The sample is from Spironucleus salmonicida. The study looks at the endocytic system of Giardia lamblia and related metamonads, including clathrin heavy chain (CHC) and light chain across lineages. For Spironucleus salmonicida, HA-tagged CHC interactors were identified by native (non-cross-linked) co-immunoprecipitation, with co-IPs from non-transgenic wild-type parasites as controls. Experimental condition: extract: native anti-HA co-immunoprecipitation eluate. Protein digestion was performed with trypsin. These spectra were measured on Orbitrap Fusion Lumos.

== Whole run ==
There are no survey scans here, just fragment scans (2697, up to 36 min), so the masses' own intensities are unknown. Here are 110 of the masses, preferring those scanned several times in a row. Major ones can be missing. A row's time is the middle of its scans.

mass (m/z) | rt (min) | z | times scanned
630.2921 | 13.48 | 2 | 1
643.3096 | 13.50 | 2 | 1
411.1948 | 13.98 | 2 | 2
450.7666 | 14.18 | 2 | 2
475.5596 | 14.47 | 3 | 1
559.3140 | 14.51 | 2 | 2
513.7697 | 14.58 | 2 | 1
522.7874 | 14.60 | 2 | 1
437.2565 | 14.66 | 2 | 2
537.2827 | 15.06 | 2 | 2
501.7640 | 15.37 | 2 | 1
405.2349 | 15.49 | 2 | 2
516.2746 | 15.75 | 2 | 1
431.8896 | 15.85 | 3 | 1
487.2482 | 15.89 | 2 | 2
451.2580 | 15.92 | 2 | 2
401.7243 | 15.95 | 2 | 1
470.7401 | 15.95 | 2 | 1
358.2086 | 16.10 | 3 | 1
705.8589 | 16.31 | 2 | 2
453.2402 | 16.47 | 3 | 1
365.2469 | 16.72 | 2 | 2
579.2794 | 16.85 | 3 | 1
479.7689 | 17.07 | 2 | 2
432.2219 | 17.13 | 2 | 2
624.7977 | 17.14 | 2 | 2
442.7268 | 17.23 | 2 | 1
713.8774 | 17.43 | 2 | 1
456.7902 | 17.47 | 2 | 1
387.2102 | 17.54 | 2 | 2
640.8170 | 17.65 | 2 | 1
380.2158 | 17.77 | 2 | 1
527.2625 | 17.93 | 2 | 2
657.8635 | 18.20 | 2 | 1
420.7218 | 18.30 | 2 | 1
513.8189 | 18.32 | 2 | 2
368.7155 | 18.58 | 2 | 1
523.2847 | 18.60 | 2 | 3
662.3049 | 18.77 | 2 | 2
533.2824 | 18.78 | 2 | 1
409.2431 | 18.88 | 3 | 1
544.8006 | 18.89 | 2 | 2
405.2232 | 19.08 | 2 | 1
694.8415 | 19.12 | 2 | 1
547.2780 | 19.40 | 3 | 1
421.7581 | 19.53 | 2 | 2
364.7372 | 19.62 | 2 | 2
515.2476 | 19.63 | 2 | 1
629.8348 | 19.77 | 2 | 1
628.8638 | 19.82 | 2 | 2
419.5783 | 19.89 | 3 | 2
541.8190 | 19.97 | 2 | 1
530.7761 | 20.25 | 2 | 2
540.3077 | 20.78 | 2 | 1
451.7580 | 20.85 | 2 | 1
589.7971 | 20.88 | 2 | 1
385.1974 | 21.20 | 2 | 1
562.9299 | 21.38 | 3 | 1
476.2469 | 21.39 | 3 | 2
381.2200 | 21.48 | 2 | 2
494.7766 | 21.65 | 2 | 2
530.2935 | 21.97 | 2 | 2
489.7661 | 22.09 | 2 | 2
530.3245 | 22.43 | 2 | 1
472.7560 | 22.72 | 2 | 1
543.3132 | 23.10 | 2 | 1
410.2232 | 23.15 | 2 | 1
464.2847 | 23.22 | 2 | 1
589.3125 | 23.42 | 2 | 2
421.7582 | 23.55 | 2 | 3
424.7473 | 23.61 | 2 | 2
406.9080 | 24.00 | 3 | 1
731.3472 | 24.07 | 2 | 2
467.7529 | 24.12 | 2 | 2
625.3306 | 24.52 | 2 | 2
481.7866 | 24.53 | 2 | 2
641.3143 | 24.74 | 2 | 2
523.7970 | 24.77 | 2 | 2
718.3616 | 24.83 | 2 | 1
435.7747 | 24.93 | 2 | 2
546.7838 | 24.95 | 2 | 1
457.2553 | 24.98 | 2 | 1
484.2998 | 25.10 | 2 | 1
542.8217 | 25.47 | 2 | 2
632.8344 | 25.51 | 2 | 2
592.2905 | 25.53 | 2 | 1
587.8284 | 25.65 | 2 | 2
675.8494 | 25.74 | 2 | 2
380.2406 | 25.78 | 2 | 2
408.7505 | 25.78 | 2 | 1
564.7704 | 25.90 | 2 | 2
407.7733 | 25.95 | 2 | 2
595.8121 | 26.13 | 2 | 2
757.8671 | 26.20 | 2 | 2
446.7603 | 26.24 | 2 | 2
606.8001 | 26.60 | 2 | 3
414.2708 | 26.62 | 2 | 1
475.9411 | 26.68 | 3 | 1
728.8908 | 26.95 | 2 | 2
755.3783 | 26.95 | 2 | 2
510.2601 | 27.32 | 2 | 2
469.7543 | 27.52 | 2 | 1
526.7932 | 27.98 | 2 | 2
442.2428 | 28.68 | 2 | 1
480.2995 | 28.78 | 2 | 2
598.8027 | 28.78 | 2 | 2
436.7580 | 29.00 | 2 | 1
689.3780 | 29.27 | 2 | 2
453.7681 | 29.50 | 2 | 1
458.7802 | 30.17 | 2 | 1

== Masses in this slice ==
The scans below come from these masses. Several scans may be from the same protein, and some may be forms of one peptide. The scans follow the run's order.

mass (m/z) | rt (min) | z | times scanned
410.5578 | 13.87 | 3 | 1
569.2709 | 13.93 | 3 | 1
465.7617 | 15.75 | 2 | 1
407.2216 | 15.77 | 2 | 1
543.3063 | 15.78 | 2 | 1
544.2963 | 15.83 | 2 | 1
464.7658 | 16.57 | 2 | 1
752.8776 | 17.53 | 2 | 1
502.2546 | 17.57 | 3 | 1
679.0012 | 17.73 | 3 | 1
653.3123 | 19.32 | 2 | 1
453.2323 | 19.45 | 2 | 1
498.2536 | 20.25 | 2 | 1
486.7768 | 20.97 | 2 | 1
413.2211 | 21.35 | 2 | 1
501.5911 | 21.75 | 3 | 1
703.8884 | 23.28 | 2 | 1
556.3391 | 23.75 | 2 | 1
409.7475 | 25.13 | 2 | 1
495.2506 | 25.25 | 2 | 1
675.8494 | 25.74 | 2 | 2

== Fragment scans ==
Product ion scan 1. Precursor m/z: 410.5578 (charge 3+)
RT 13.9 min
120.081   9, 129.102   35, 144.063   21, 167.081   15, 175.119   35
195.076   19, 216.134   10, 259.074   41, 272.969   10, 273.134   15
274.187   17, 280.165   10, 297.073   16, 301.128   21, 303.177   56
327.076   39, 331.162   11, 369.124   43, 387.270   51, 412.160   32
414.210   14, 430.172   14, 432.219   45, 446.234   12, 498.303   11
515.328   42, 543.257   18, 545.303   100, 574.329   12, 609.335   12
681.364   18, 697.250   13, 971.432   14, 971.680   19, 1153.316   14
Match: SKDQQQQIVR
Posterior probability: 99%
Also possible: none
From: DENN-domain-containing protein (SS50377_14387, V6LNJ5)
Peak identities:
| m/z | ion |
|---|---|
| 175.119 | y1 |
| 274.187 | y2 |
| 387.270 | y3 |
| 515.328 | y4 |
| 216.134 | b2 |
| 331.162 | b3 |
| 498.303 | y4-NH3 |

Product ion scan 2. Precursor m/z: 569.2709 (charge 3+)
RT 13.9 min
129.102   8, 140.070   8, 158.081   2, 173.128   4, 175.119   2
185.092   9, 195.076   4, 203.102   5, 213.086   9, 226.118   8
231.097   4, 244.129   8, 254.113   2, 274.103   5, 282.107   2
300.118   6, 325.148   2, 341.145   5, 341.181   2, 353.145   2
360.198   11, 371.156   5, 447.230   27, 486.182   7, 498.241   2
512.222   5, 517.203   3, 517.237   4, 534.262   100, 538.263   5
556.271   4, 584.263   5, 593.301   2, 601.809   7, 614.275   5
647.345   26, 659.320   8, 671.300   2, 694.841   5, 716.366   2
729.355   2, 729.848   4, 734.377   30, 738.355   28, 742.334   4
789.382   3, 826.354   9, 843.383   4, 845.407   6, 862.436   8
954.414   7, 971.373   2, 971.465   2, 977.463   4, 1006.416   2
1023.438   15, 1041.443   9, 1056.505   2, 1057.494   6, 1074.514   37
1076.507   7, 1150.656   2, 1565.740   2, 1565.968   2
Match: ETSADKPDQSLSSGQR
Posterior probability: 99%
Also possible: none
From: Cilia- and flagella-associated protein 206 (SS50377_14127, V6LNB8)
Peak identities:
| m/z | ion |
|---|---|
| 175.119 | y1 |
| 360.198 | y3 |
| 447.230 | y4 |
| 534.262 | y5 |
| 647.345 | y6 |
| 734.377 | y7 |
| 862.436 | y8 |
| 977.463 | y9 |
| 1074.514 | y10 |
| 601.809 | y11^2+ |
| 659.320 | y12^2+ |
| 694.841 | y13^2+ |
| 738.355 | y14^2+ |
| 231.097 | b2 |
| 517.237 | y5-NH3 |
| 716.366 | y7-H2O |
| 845.407 | y8-NH3 |
| 1056.505 | y10-H2O |
| 1057.494 | y10-NH3 |
| 593.301 | y11-NH3^2+ |
| 729.848 | y14-NH3^2+ |
| 213.086 | b2-H2O |
| 300.118 | b3-H2O |
| 371.156 | b4-H2O |
| 486.182 | b5-H2O |
| 614.275 | b6-H2O |
| 826.354 | b8-H2O |
| 954.414 | b9-H2O |
| 1041.443 | b10-H2O |
| 203.102 | a2 |
| 244.129 | internal DK |
| 274.103 | internal SAD |
| 341.145 | internal PDQ |
| 341.181 | internal DKP |

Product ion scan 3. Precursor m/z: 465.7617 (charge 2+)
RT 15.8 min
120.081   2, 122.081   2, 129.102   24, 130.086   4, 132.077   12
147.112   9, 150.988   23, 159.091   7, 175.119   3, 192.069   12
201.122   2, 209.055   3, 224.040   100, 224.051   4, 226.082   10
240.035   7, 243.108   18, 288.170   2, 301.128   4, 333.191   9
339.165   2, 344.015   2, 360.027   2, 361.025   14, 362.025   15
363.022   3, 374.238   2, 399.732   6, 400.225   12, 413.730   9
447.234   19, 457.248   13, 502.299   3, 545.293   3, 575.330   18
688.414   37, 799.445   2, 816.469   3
Match: NQLKNWK
Posterior probability: 99%
Also possible: none
From: Coatomer alpha subunit (SS50377_17672, V6LG68)
Peak identities:
| m/z | ion |
|---|---|
| 147.112 | y1 |
| 333.191 | y2 |
| 447.234 | y3 |
| 575.330 | y4 |
| 288.170 | y4^2+ |
| 688.414 | y5 |
| 816.469 | y6 |
| 243.108 | b2 |
| 129.102 | y1-H2O |
| 130.086 | y1-NH3 |
| 799.445 | y6-NH3 |
| 400.225 | y6-NH3^2+ |
| 226.082 | b2-NH3 |
| 339.165 | b3-NH3 |
| 457.248 | parent-NH3^2+ |
| 159.091 | imm. W |

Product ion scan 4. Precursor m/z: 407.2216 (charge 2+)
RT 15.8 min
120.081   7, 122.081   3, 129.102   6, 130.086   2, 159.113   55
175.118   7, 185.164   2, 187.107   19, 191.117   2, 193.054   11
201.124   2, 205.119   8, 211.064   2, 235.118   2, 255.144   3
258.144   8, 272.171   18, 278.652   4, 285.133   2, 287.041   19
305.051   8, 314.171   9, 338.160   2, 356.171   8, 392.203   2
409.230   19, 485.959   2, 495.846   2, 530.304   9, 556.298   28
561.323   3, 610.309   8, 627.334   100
Match: SVAFHPR
Posterior probability: 99%
Also possible: none
From: Coatomer alpha subunit (SS50377_17672, V6LG68)
Peak identities:
| m/z | ion |
|---|---|
| 175.118 | y1 |
| 272.171 | y2 |
| 409.230 | y3 |
| 556.298 | y4 |
| 278.652 | y4^2+ |
| 627.334 | y5 |
| 314.171 | y5^2+ |
| 187.107 | b2 |
| 258.144 | b3 |
| 255.144 | y2-NH3 |
| 392.203 | y3-NH3 |
| 610.309 | y5-NH3 |
| 159.113 | a2 |
| 235.118 | internal HP |
| 285.133 | internal FH |
| 356.171 | internal AFH |
| 120.081 | imm. F |

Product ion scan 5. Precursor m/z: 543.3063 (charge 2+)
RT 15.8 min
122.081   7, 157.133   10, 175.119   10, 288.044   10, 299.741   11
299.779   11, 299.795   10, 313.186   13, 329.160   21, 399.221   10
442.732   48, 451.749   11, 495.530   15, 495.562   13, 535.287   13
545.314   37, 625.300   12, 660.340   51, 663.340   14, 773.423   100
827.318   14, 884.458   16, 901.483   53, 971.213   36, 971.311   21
Match: ALQLDQNKR
Posterior probability: 99%
Also possible: none
From: ATP-dependent RNA helicase (SS50377_14105, V6LQX9)
Peak identities:
| m/z | ion |
|---|---|
| 175.119 | y1 |
| 545.314 | y4 |
| 660.340 | y5 |
| 773.423 | y6 |
| 901.483 | y7 |
| 313.186 | b3 |
| 884.458 | y7-NH3 |
| 442.732 | y7-NH3^2+ |
| 157.133 | a2 |

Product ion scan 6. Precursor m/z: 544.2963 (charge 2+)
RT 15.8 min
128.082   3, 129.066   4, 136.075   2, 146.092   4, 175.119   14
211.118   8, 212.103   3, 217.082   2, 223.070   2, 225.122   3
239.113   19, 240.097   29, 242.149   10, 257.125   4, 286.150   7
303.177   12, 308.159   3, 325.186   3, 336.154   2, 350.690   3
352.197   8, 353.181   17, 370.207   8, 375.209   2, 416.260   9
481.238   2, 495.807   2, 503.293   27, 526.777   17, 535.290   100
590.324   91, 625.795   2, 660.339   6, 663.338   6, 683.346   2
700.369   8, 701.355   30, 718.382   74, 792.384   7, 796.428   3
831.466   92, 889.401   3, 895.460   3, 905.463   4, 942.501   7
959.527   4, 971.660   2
Match: QQLQSSIQR
Posterior probability: 99%
Also possible: none
From: Cilia- and flagella-associated protein 206 (SS50377_14127, V6LNB8)
Peak identities:
| m/z | ion |
|---|---|
| 175.119 | y1 |
| 303.177 | y2 |
| 416.260 | y3 |
| 503.293 | y4 |
| 590.324 | y5 |
| 718.382 | y6 |
| 831.466 | y7 |
| 959.527 | y8 |
| 257.125 | b2 |
| 370.207 | b3 |
| 286.150 | y2-NH3 |
| 700.369 | y6-H2O |
| 701.355 | y6-NH3 |
| 350.690 | y6-H2O^2+ |
| 942.501 | y8-NH3 |
| 239.113 | b2-H2O |
| 240.097 | b2-NH3 |
| 352.197 | b3-H2O |
| 353.181 | b3-NH3 |
| 481.238 | b4-NH3 |
| 895.460 | b8-H2O |
| 535.290 | parent-H2O^2+ |
| 242.149 | internal QL |

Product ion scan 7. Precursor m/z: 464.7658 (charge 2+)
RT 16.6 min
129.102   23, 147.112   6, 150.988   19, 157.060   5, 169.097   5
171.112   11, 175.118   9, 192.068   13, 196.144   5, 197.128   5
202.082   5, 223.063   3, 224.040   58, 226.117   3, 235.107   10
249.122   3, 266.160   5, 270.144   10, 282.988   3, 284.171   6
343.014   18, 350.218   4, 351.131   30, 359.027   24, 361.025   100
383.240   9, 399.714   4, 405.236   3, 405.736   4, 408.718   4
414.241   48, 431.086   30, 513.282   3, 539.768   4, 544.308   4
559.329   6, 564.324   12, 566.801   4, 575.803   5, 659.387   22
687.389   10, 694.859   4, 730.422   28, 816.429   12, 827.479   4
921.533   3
Match: TPAYIVHK
Posterior probability: 99%
Also possible: none
From: Ribosomal protein L13 (SS50377_12568, V6LS08)
Peak identities:
| m/z | ion |
|---|---|
| 147.112 | y1 |
| 284.171 | y2 |
| 383.240 | y3 |
| 659.387 | y5 |
| 730.422 | y6 |
| 827.479 | y7 |
| 414.241 | y7^2+ |
| 270.144 | b3 |
| 129.102 | y1-H2O |
| 266.160 | y2-H2O |
| 171.112 | a2 |
| 350.218 | internal IVH |
| 513.282 | internal YIVH |
| 544.308 | internal PAYIV |

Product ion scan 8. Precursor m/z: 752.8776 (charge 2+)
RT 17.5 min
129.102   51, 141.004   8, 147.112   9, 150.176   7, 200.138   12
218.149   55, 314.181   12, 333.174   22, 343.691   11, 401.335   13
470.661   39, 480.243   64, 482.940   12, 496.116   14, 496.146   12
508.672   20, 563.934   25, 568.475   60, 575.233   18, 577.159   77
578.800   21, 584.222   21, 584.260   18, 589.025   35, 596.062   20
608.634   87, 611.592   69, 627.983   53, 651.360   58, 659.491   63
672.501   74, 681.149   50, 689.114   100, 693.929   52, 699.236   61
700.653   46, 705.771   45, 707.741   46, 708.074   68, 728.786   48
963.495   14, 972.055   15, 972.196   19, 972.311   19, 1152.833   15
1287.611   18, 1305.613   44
Match: AKNNNNQLQFDAK
Posterior probability: 90%
Also possible: none
From: Coatomer alpha subunit (SS50377_17672, V6LG68)
Peak identities:
| m/z | ion |
|---|---|
| 147.112 | y1 |
| 218.149 | y2 |
| 333.174 | y3 |
| 480.243 | y4 |
| 963.495 | y8 |
| 1305.613 | y11 |
| 200.138 | b2 |
| 314.181 | b3 |
| 1287.611 | b11 |
| 129.102 | y1-H2O |

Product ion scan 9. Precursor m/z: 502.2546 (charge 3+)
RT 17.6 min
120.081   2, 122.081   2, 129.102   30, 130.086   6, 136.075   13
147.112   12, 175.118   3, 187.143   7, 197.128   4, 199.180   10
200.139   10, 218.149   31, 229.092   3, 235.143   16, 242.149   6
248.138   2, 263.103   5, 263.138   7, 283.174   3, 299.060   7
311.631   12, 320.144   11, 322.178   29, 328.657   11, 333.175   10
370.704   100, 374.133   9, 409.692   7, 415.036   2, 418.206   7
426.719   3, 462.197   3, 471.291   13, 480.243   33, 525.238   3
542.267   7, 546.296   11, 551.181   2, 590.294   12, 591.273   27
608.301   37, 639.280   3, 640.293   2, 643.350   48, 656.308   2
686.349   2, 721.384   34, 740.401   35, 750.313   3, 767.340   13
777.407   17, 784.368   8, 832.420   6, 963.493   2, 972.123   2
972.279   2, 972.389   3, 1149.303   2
Same neutral mass as scan 8, at another charge and at about the same time. Recurring here: scan 8's b2, y1, y2, y3, y4 and y8.
Match: AKNNNNQLQFDAK
Posterior probability: 99%
Also possible: none
From: Coatomer alpha subunit (SS50377_17672, V6LG68)
Peak identities:
| m/z | ion |
|---|---|
| 147.112 | y1 |
| 218.149 | y2 |
| 333.175 | y3 |
| 480.243 | y4 |
| 608.301 | y5 |
| 721.384 | y6 |
| 963.493 | y8 |
| 200.139 | b2 |
| 542.267 | b5 |
| 656.308 | b6 |
| 328.657 | b6^2+ |
| 784.368 | b7 |
| 129.102 | y1-H2O |
| 130.086 | y1-NH3 |
| 590.294 | y5-H2O |
| 591.273 | y5-NH3 |
| 832.420 | y7-NH3 |
| 525.238 | b5-NH3 |
| 639.280 | b6-NH3 |
| 320.144 | b6-NH3^2+ |
| 767.340 | b7-NH3 |
| 462.197 | internal QFDA |
| 120.081 | imm. F |

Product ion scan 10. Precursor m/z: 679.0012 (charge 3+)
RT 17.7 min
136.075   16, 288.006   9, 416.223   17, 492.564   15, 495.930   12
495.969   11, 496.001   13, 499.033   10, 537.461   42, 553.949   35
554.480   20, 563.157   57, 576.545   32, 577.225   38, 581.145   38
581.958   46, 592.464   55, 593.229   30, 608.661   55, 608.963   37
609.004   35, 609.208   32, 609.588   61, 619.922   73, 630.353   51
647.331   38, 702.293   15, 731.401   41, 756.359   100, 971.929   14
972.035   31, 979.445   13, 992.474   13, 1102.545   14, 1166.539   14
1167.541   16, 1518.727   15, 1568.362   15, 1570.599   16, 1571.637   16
Match: ERPSASQISSNM(ox)TTISGPR
Posterior probability: 90%
Also possible: none
From: Cilia- and flagella-associated protein 206 (SS50377_14127, V6LNB8)
Peak identities:
| m/z | ion |
|---|---|
| 416.223 | y4 |
| 630.353 | y6 |
| 731.401 | y7 |
| 992.474 | y9 |
| 1166.539 | y11 |
| 756.359 | b7 |
| 1102.545 | y11-CH4SO |
| 1167.541 | y11 M+1 |

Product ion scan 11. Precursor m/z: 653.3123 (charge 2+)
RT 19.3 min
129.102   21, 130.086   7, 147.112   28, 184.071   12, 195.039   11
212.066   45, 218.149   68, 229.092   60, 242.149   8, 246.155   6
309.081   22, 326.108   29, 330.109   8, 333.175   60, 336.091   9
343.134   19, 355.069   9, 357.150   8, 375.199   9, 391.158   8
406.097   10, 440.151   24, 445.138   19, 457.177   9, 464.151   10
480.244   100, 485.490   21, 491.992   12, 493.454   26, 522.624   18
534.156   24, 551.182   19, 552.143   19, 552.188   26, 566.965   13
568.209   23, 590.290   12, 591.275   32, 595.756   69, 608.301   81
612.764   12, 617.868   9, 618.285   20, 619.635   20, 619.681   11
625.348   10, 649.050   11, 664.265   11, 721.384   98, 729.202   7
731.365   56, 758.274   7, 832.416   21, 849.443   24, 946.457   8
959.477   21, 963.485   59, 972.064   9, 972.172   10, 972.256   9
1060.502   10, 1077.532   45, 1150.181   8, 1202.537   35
Relative to scan 8, this peptide measures about 199.13 Da lighter. Recurring here: that scan's y1, y2, y3, y4 and y8.
Match: NNNNQLQFDAK
Posterior probability: 99%
Also possible: none
From: Coatomer alpha subunit (SS50377_17672, V6LG68)
Peak identities:
| m/z | ion |
|---|---|
| 147.112 | y1 |
| 218.149 | y2 |
| 333.175 | y3 |
| 480.244 | y4 |
| 608.301 | y5 |
| 721.384 | y6 |
| 849.443 | y7 |
| 963.485 | y8 |
| 1077.532 | y9 |
| 229.092 | b2 |
| 343.134 | b3 |
| 457.177 | b4 |
| 129.102 | y1-H2O |
| 130.086 | y1-NH3 |
| 590.290 | y5-H2O |
| 591.275 | y5-NH3 |
| 832.416 | y7-NH3 |
| 946.457 | y8-NH3 |
| 1060.502 | y9-NH3 |
| 212.066 | b2-NH3 |
| 326.108 | b3-NH3 |
| 440.151 | b4-NH3 |
| 568.209 | b5-NH3 |
| 242.149 | internal QL |
| 357.150 | internal NNQ |
| 391.158 | internal QFD |

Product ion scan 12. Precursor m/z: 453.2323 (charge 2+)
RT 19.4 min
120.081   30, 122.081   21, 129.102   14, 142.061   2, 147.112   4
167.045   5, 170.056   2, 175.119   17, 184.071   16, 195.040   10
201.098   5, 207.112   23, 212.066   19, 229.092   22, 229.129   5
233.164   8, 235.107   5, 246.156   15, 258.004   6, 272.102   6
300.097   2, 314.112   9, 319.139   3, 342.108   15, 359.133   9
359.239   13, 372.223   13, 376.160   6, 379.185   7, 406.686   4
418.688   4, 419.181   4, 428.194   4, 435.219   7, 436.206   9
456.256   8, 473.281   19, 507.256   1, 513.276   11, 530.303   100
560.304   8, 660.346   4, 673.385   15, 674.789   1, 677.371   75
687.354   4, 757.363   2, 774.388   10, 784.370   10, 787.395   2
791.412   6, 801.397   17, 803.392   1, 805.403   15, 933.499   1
Match: NNFGNLAR
Posterior probability: 99%
Also possible: none
From: Coatomer alpha subunit (SS50377_17672, V6LG68)
Peak identities:
| m/z | ion |
|---|---|
| 175.119 | y1 |
| 246.156 | y2 |
| 359.239 | y3 |
| 473.281 | y4 |
| 530.303 | y5 |
| 677.371 | y6 |
| 791.412 | y7 |
| 229.092 | b2 |
| 376.160 | b3 |
| 229.129 | y2-NH3 |
| 456.256 | y4-NH3 |
| 513.276 | y5-NH3 |
| 660.346 | y6-NH3 |
| 774.388 | y7-NH3 |
| 212.066 | b2-NH3 |
| 359.133 | b3-NH3 |
| 201.098 | a2 |
| 319.139 | internal NFG |
| 120.081 | imm. F |

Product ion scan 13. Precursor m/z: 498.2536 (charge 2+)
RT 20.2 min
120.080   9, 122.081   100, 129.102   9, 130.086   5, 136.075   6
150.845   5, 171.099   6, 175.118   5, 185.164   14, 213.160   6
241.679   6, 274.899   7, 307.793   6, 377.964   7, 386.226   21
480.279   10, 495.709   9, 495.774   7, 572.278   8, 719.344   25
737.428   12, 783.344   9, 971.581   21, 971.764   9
Match: VIFGQEM(ox)R
Posterior probability: 25%
Also possible: none
From: DENN-domain-containing protein (SS50377_14387, V6LNJ5), if the peptide is right
Peak identities:
| m/z | ion |
|---|---|
| 175.118 | y1 |
| 783.344 | y6 |
| 213.160 | b2 |
| 572.278 | y5-CH4SO |
| 719.344 | y6-CH4SO |
| 185.164 | a2 |
| 120.080 | imm. F |

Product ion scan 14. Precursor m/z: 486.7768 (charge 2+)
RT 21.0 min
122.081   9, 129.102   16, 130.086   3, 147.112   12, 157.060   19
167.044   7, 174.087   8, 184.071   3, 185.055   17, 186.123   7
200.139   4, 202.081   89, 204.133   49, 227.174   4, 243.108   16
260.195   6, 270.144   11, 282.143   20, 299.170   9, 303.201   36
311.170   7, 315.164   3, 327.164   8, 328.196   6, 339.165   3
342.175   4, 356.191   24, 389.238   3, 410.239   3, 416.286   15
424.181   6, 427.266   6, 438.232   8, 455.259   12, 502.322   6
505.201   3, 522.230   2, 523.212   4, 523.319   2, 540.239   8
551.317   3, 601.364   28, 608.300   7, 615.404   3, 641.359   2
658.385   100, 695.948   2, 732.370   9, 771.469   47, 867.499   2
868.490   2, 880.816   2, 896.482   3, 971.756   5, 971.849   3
Match: SNLGNALVGK
Posterior probability: 99%
Also possible: none
From: Coatomer alpha subunit (SS50377_17672, V6LG68)
Peak identities:
| m/z | ion |
|---|---|
| 147.112 | y1 |
| 204.133 | y2 |
| 303.201 | y3 |
| 416.286 | y4 |
| 601.364 | y6 |
| 658.385 | y7 |
| 771.469 | y8 |
| 202.081 | b2 |
| 315.164 | b3 |
| 129.102 | y1-H2O |
| 130.086 | y1-NH3 |
| 186.123 | y2-H2O |
| 641.359 | y7-NH3 |
| 868.490 | y9-NH3 |
| 184.071 | b2-H2O |
| 185.055 | b2-NH3 |
| 540.239 | b6-NH3 |
| 174.087 | a2 |
| 243.108 | internal GNA |
| 299.170 | internal NAL |
| 356.191 | internal LGNA |

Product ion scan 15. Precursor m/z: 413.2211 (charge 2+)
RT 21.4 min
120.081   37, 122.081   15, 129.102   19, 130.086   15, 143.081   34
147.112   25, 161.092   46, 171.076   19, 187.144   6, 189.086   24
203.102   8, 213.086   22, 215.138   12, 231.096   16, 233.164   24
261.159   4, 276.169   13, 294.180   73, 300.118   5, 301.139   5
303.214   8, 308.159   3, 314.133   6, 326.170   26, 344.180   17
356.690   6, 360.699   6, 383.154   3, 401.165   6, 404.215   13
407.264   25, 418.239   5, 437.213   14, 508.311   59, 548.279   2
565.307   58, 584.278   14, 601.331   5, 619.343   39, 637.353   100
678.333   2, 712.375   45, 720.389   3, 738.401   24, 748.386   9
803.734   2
Match: STETLFK
Posterior probability: 99%
Also possible: none
From: Coatomer alpha subunit (SS50377_17672, V6LG68)
Peak identities:
| m/z | ion |
|---|---|
| 147.112 | y1 |
| 294.180 | y2 |
| 407.264 | y3 |
| 508.311 | y4 |
| 637.353 | y5 |
| 738.401 | y6 |
| 189.086 | b2 |
| 129.102 | y1-H2O |
| 130.086 | y1-NH3 |
| 276.169 | y2-H2O |
| 619.343 | y5-H2O |
| 720.389 | y6-H2O |
| 360.699 | y6-H2O^2+ |
| 171.076 | b2-H2O |
| 300.118 | b3-H2O |
| 401.165 | b4-H2O |
| 161.092 | a2 |
| 404.215 | parent-H2O^2+ |
| 187.144 | internal TL-CO |
| 203.102 | internal TE-CO |
| 213.086 | internal TE-H2O |
| 215.138 | internal TL |
| 231.096 | internal TE |
| 233.164 | internal LF-CO |
| 261.159 | internal LF |
| 326.170 | internal ETL-H2O |
| 344.180 | internal ETL |
| 120.081 | imm. F |

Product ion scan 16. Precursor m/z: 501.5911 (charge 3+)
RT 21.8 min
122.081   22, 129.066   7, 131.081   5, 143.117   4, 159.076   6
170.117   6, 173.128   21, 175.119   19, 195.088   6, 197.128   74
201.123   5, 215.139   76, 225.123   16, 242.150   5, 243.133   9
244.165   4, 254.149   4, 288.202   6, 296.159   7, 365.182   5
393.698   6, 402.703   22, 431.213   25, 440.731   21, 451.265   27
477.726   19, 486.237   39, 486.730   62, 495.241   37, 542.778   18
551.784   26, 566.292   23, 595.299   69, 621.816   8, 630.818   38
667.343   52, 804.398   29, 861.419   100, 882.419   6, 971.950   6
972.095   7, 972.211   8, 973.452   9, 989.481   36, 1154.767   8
Match: EIASLQGHTDYIR
Posterior probability: 99%
Also possible: none
From: Coatomer alpha subunit (SS50377_17672, V6LG68)
Peak identities:
| m/z | ion |
|---|---|
| 175.119 | y1 |
| 288.202 | y2 |
| 451.265 | y3 |
| 566.292 | y4 |
| 667.343 | y5 |
| 804.398 | y6 |
| 402.703 | y6^2+ |
| 861.419 | y7 |
| 431.213 | y7^2+ |
| 989.481 | y8 |
| 495.241 | y8^2+ |
| 551.784 | y9^2+ |
| 595.299 | y10^2+ |
| 630.818 | y11^2+ |
| 243.133 | b2 |
| 393.698 | y6-H2O^2+ |
| 486.237 | y8-H2O^2+ |
| 486.730 | y8-NH3^2+ |
| 542.778 | y9-H2O^2+ |
| 621.816 | y11-H2O^2+ |
| 225.123 | b2-H2O |
| 296.159 | b3-H2O |
| 215.139 | a2 |
| 131.081 | internal AS-CO |
| 159.076 | internal AS |
| 173.128 | internal SL-CO |
| 195.088 | internal GH |
| 201.123 | internal SL |
| 242.150 | internal LQ |

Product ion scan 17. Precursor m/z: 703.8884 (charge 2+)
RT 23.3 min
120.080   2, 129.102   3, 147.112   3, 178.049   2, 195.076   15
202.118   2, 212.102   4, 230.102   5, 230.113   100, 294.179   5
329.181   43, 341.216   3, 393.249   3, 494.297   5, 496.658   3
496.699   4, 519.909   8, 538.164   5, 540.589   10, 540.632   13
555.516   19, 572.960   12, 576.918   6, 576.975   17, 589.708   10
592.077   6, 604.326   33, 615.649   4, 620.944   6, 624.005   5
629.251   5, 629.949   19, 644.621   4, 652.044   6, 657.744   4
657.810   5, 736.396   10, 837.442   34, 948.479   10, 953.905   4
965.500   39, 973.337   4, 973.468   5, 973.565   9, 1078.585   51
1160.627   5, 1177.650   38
Match: TQVLQTNQTVFK
Posterior probability: 99%
Also possible: none
From: Cilia- and flagella-associated protein 206 (SS50377_14127, V6LNB8)
Peak identities:
| m/z | ion |
|---|---|
| 147.112 | y1 |
| 294.179 | y2 |
| 393.249 | y3 |
| 494.297 | y4 |
| 736.396 | y6 |
| 837.442 | y7 |
| 965.500 | y8 |
| 1078.585 | y9 |
| 1177.650 | y10 |
| 230.113 | b2 |
| 329.181 | b3 |
| 129.102 | y1-H2O |
| 948.479 | y8-NH3 |
| 1160.627 | y10-NH3 |
| 212.102 | b2-H2O |
| 202.118 | a2 |
| 341.216 | internal QVL |
| 120.080 | imm. F |

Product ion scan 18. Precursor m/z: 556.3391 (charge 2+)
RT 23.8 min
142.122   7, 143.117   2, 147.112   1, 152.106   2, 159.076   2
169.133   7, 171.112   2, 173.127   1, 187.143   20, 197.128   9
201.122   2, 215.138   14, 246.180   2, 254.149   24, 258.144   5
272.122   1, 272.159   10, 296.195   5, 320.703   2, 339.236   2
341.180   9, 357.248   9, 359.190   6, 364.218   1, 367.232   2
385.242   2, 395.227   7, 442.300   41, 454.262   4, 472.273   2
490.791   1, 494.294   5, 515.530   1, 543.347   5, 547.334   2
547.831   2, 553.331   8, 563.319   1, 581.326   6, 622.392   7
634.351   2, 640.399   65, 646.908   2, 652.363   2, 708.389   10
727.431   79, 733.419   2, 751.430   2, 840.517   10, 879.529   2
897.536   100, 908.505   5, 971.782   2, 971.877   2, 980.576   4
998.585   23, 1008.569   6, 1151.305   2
Match: LTGLSPTPVVK
Posterior probability: 99%
Also possible: none
From: Coatomer alpha subunit (SS50377_17672, V6LG68)
Peak identities:
| m/z | ion |
|---|---|
| 147.112 | y1 |
| 246.180 | y2 |
| 442.300 | y4 |
| 543.347 | y5 |
| 640.399 | y6 |
| 320.703 | y6^2+ |
| 727.431 | y7 |
| 364.218 | y7^2+ |
| 840.517 | y8 |
| 897.536 | y9 |
| 998.585 | y10 |
| 215.138 | b2 |
| 272.159 | b3 |
| 385.242 | b4 |
| 472.273 | b5 |
| 622.392 | y6-H2O |
| 879.529 | y9-H2O |
| 980.576 | y10-H2O |
| 490.791 | y10-H2O^2+ |
| 197.128 | b2-H2O |
| 254.149 | b3-H2O |
| 367.232 | b4-H2O |
| 454.262 | b5-H2O |
| 652.363 | b7-H2O |
| 187.143 | a2 |
| 357.248 | a4 |
| 547.334 | parent-H2O^2+ |
| 143.117 | internal GL-CO |
| 159.076 | internal TG |
| 171.112 | internal GL |
| 173.127 | internal LS-CO |
| 201.122 | internal LS |
| 258.144 | internal GLS |
| 296.195 | internal PVV |
| 359.190 | internal TGLS |
| 395.227 | internal PTPV |
| 494.294 | internal PTPVV |
| 547.831 | parent-H2O^2+ M+1 |

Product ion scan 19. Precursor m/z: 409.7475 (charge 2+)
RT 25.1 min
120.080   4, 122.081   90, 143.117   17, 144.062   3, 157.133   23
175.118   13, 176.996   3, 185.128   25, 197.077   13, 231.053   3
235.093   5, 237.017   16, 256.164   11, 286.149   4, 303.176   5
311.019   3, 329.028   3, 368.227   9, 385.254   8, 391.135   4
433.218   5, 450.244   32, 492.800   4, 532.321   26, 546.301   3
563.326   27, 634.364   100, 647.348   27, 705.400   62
Match: LAALFQR
Posterior probability: 99%
Also possible: none
From: ATP-dependent RNA helicase (SS50377_14105, V6LQX9)
Peak identities:
| m/z | ion |
|---|---|
| 175.118 | y1 |
| 303.176 | y2 |
| 450.244 | y3 |
| 563.326 | y4 |
| 634.364 | y5 |
| 705.400 | y6 |
| 185.128 | b2 |
| 256.164 | b3 |
| 286.149 | y2-NH3 |
| 433.218 | y3-NH3 |
| 546.301 | y4-NH3 |
| 157.133 | a2 |
| 120.080 | imm. F |

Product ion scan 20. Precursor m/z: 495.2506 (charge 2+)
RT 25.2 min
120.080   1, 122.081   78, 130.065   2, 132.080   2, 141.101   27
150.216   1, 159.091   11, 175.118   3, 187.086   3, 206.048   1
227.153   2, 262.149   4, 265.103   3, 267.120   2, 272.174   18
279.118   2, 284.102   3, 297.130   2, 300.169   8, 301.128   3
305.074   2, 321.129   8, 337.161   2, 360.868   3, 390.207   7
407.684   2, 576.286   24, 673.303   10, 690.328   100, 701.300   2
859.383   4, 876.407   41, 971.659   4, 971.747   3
Match: IWNWQSR
Posterior probability: 99%
Also possible: none
From: Coatomer alpha subunit (SS50377_17672, V6LG68)
Peak identities:
| m/z | ion |
|---|---|
| 175.118 | y1 |
| 262.149 | y2 |
| 390.207 | y3 |
| 576.286 | y4 |
| 690.328 | y5 |
| 876.407 | y6 |
| 300.169 | b2 |
| 673.303 | y5-NH3 |
| 859.383 | y6-NH3 |
| 272.174 | a2 |
| 301.128 | internal WN |
| 159.091 | imm. W |

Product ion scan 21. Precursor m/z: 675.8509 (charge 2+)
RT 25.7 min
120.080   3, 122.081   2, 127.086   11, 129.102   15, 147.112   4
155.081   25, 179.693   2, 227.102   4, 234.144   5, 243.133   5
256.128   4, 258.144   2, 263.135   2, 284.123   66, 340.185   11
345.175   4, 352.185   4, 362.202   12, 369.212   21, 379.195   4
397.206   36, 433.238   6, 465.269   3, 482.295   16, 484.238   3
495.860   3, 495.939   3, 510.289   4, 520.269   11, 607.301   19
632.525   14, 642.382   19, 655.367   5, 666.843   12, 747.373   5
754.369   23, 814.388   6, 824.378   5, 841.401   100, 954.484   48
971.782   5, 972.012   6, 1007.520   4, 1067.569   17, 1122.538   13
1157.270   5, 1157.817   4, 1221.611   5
Match: GPELISFSSAQSK
Posterior probability: 99%
Also possible: none
From: Cilia- and flagella-associated protein 206 (SS50377_14127, V6LNB8)
Peak identities:
| m/z | ion |
|---|---|
| 147.112 | y1 |
| 234.144 | y2 |
| 362.202 | y3 |
| 433.238 | y4 |
| 520.269 | y5 |
| 607.301 | y6 |
| 754.369 | y7 |
| 841.401 | y8 |
| 954.484 | y9 |
| 1067.569 | y10 |
| 155.081 | b2 |
| 284.123 | b3 |
| 397.206 | b4 |
| 510.289 | b5 |
| 129.102 | y1-H2O |
| 345.175 | y3-NH3 |
| 824.378 | y8-NH3 |
| 379.195 | b4-H2O |
| 127.086 | a2 |
| 256.128 | a3 |
| 369.212 | a4 |
| 482.295 | a5 |
| 666.843 | parent-H2O^2+ |
| 227.102 | internal PE |
| 243.133 | internal EL |
| 340.185 | internal PEL |
| 120.080 | imm. F |

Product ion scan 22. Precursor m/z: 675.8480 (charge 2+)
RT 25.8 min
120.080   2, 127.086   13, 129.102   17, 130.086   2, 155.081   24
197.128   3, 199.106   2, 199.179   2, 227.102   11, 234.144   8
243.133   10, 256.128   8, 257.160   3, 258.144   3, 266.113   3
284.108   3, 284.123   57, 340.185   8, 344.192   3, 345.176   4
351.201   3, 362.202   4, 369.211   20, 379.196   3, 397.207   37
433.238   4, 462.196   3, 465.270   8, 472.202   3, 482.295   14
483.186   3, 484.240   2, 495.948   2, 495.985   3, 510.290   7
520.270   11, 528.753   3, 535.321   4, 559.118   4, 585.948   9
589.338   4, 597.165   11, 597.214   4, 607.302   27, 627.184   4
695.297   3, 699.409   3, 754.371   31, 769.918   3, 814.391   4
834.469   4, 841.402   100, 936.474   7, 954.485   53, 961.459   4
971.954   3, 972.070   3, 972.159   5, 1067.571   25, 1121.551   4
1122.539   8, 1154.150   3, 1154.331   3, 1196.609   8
Same precursor as scan 21 and at about the same time. Recurring here: scan 21's y3, y4, y5, y6, y7, y8, y9 and y10.
Match: GPELISFSSAQSK
Posterior probability: 99%
Also possible: none
From: Cilia- and flagella-associated protein 206 (SS50377_14127, V6LNB8)
Peak identities:
| m/z | ion |
|---|---|
| 234.144 | y2 |
| 362.202 | y3 |
| 433.238 | y4 |
| 520.270 | y5 |
| 607.302 | y6 |
| 754.371 | y7 |
| 841.402 | y8 |
| 954.485 | y9 |
| 1067.571 | y10 |
| 1196.609 | y11 |
| 155.081 | b2 |
| 284.123 | b3 |
| 397.207 | b4 |
| 510.290 | b5 |
| 129.102 | y1-H2O |
| 130.086 | y1-NH3 |
| 344.192 | y3-H2O |
| 345.176 | y3-NH3 |
| 936.474 | y9-H2O |
| 266.113 | b3-H2O |
| 379.196 | b4-H2O |
| 127.086 | a2 |
| 256.128 | a3 |
| 369.211 | a4 |
| 482.295 | a5 |
| 199.106 | internal PE-CO |
| 227.102 | internal PE |
| 243.133 | internal EL |
| 340.185 | internal PEL |
| 120.080 | imm. F |

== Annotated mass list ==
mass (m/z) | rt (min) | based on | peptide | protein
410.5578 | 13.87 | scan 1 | SKDQQQQIVR | DENN-domain-containing protein (V6LNJ5)
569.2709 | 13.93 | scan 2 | ETSADKPDQSLSSGQR | Cilia- and flagella-associated protein 206 (V6LNB8)
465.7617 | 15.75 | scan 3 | NQLKNWK | Coatomer alpha subunit (V6LG68)
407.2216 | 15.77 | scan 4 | SVAFHPR | Coatomer alpha subunit (V6LG68)
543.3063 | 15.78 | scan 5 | ALQLDQNKR | ATP-dependent RNA helicase (V6LQX9)
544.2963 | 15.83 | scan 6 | QQLQSSIQR | Cilia- and flagella-associated protein 206 (V6LNB8)
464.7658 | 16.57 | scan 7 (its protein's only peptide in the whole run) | TPAYIVHK | Ribosomal protein L13 (V6LS08) (rests on one peptide)
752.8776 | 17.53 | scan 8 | AKNNNNQLQFDAK | Coatomer alpha subunit (V6LG68)
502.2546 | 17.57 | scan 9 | AKNNNNQLQFDAK | Coatomer alpha subunit (V6LG68)
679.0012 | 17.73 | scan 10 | ERPSASQISSNM(ox)TTISGPR | Cilia- and flagella-associated protein 206 (V6LNB8)
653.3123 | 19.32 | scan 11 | NNNNQLQFDAK | Coatomer alpha subunit (V6LG68)
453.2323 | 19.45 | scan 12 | NNFGNLAR | Coatomer alpha subunit (V6LG68)
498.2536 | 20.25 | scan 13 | VIFGQEM(ox)R (only a guess) | DENN-domain-containing protein (V6LNJ5), if the peptide is right
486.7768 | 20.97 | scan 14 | SNLGNALVGK | Coatomer alpha subunit (V6LG68)
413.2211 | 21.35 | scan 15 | STETLFK | Coatomer alpha subunit (V6LG68)
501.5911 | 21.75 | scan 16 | EIASLQGHTDYIR | Coatomer alpha subunit (V6LG68)
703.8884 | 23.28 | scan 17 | TQVLQTNQTVFK | Cilia- and flagella-associated protein 206 (V6LNB8)
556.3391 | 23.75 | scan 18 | LTGLSPTPVVK | Coatomer alpha subunit (V6LG68)
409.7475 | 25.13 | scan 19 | LAALFQR | ATP-dependent RNA helicase (V6LQX9)
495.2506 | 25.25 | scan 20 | IWNWQSR | Coatomer alpha subunit (V6LG68)
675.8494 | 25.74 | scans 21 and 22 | GPELISFSSAQSK | Cilia- and flagella-associated protein 206 (V6LNB8)

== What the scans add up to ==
- Scans 2, 6, 10, 17, 21 and 22: 5 peptides of Cilia- and flagella-associated protein 206 (SS50377_14127, V6LNB8). These scans cover residues 6-14, 172-187, 495-526 and 770-781 of its 925 residues.
- Scans 3, 4, 8, 9, 11, 12, 14, 15, 16, 18 and 20: 10 peptides of Coatomer alpha subunit (SS50377_17672, V6LG68). These scans cover residues 15-21, 86-98, 120-126, 660-669, 821-827, 904-914, 920-939 and 1030-1037 of its 1115 residues.
- Scans 5 and 19: 2 peptides of ATP-dependent RNA helicase (SS50377_14105, V6LQX9). These scans cover residues 270-278 and 491-497 of its 1005 residues.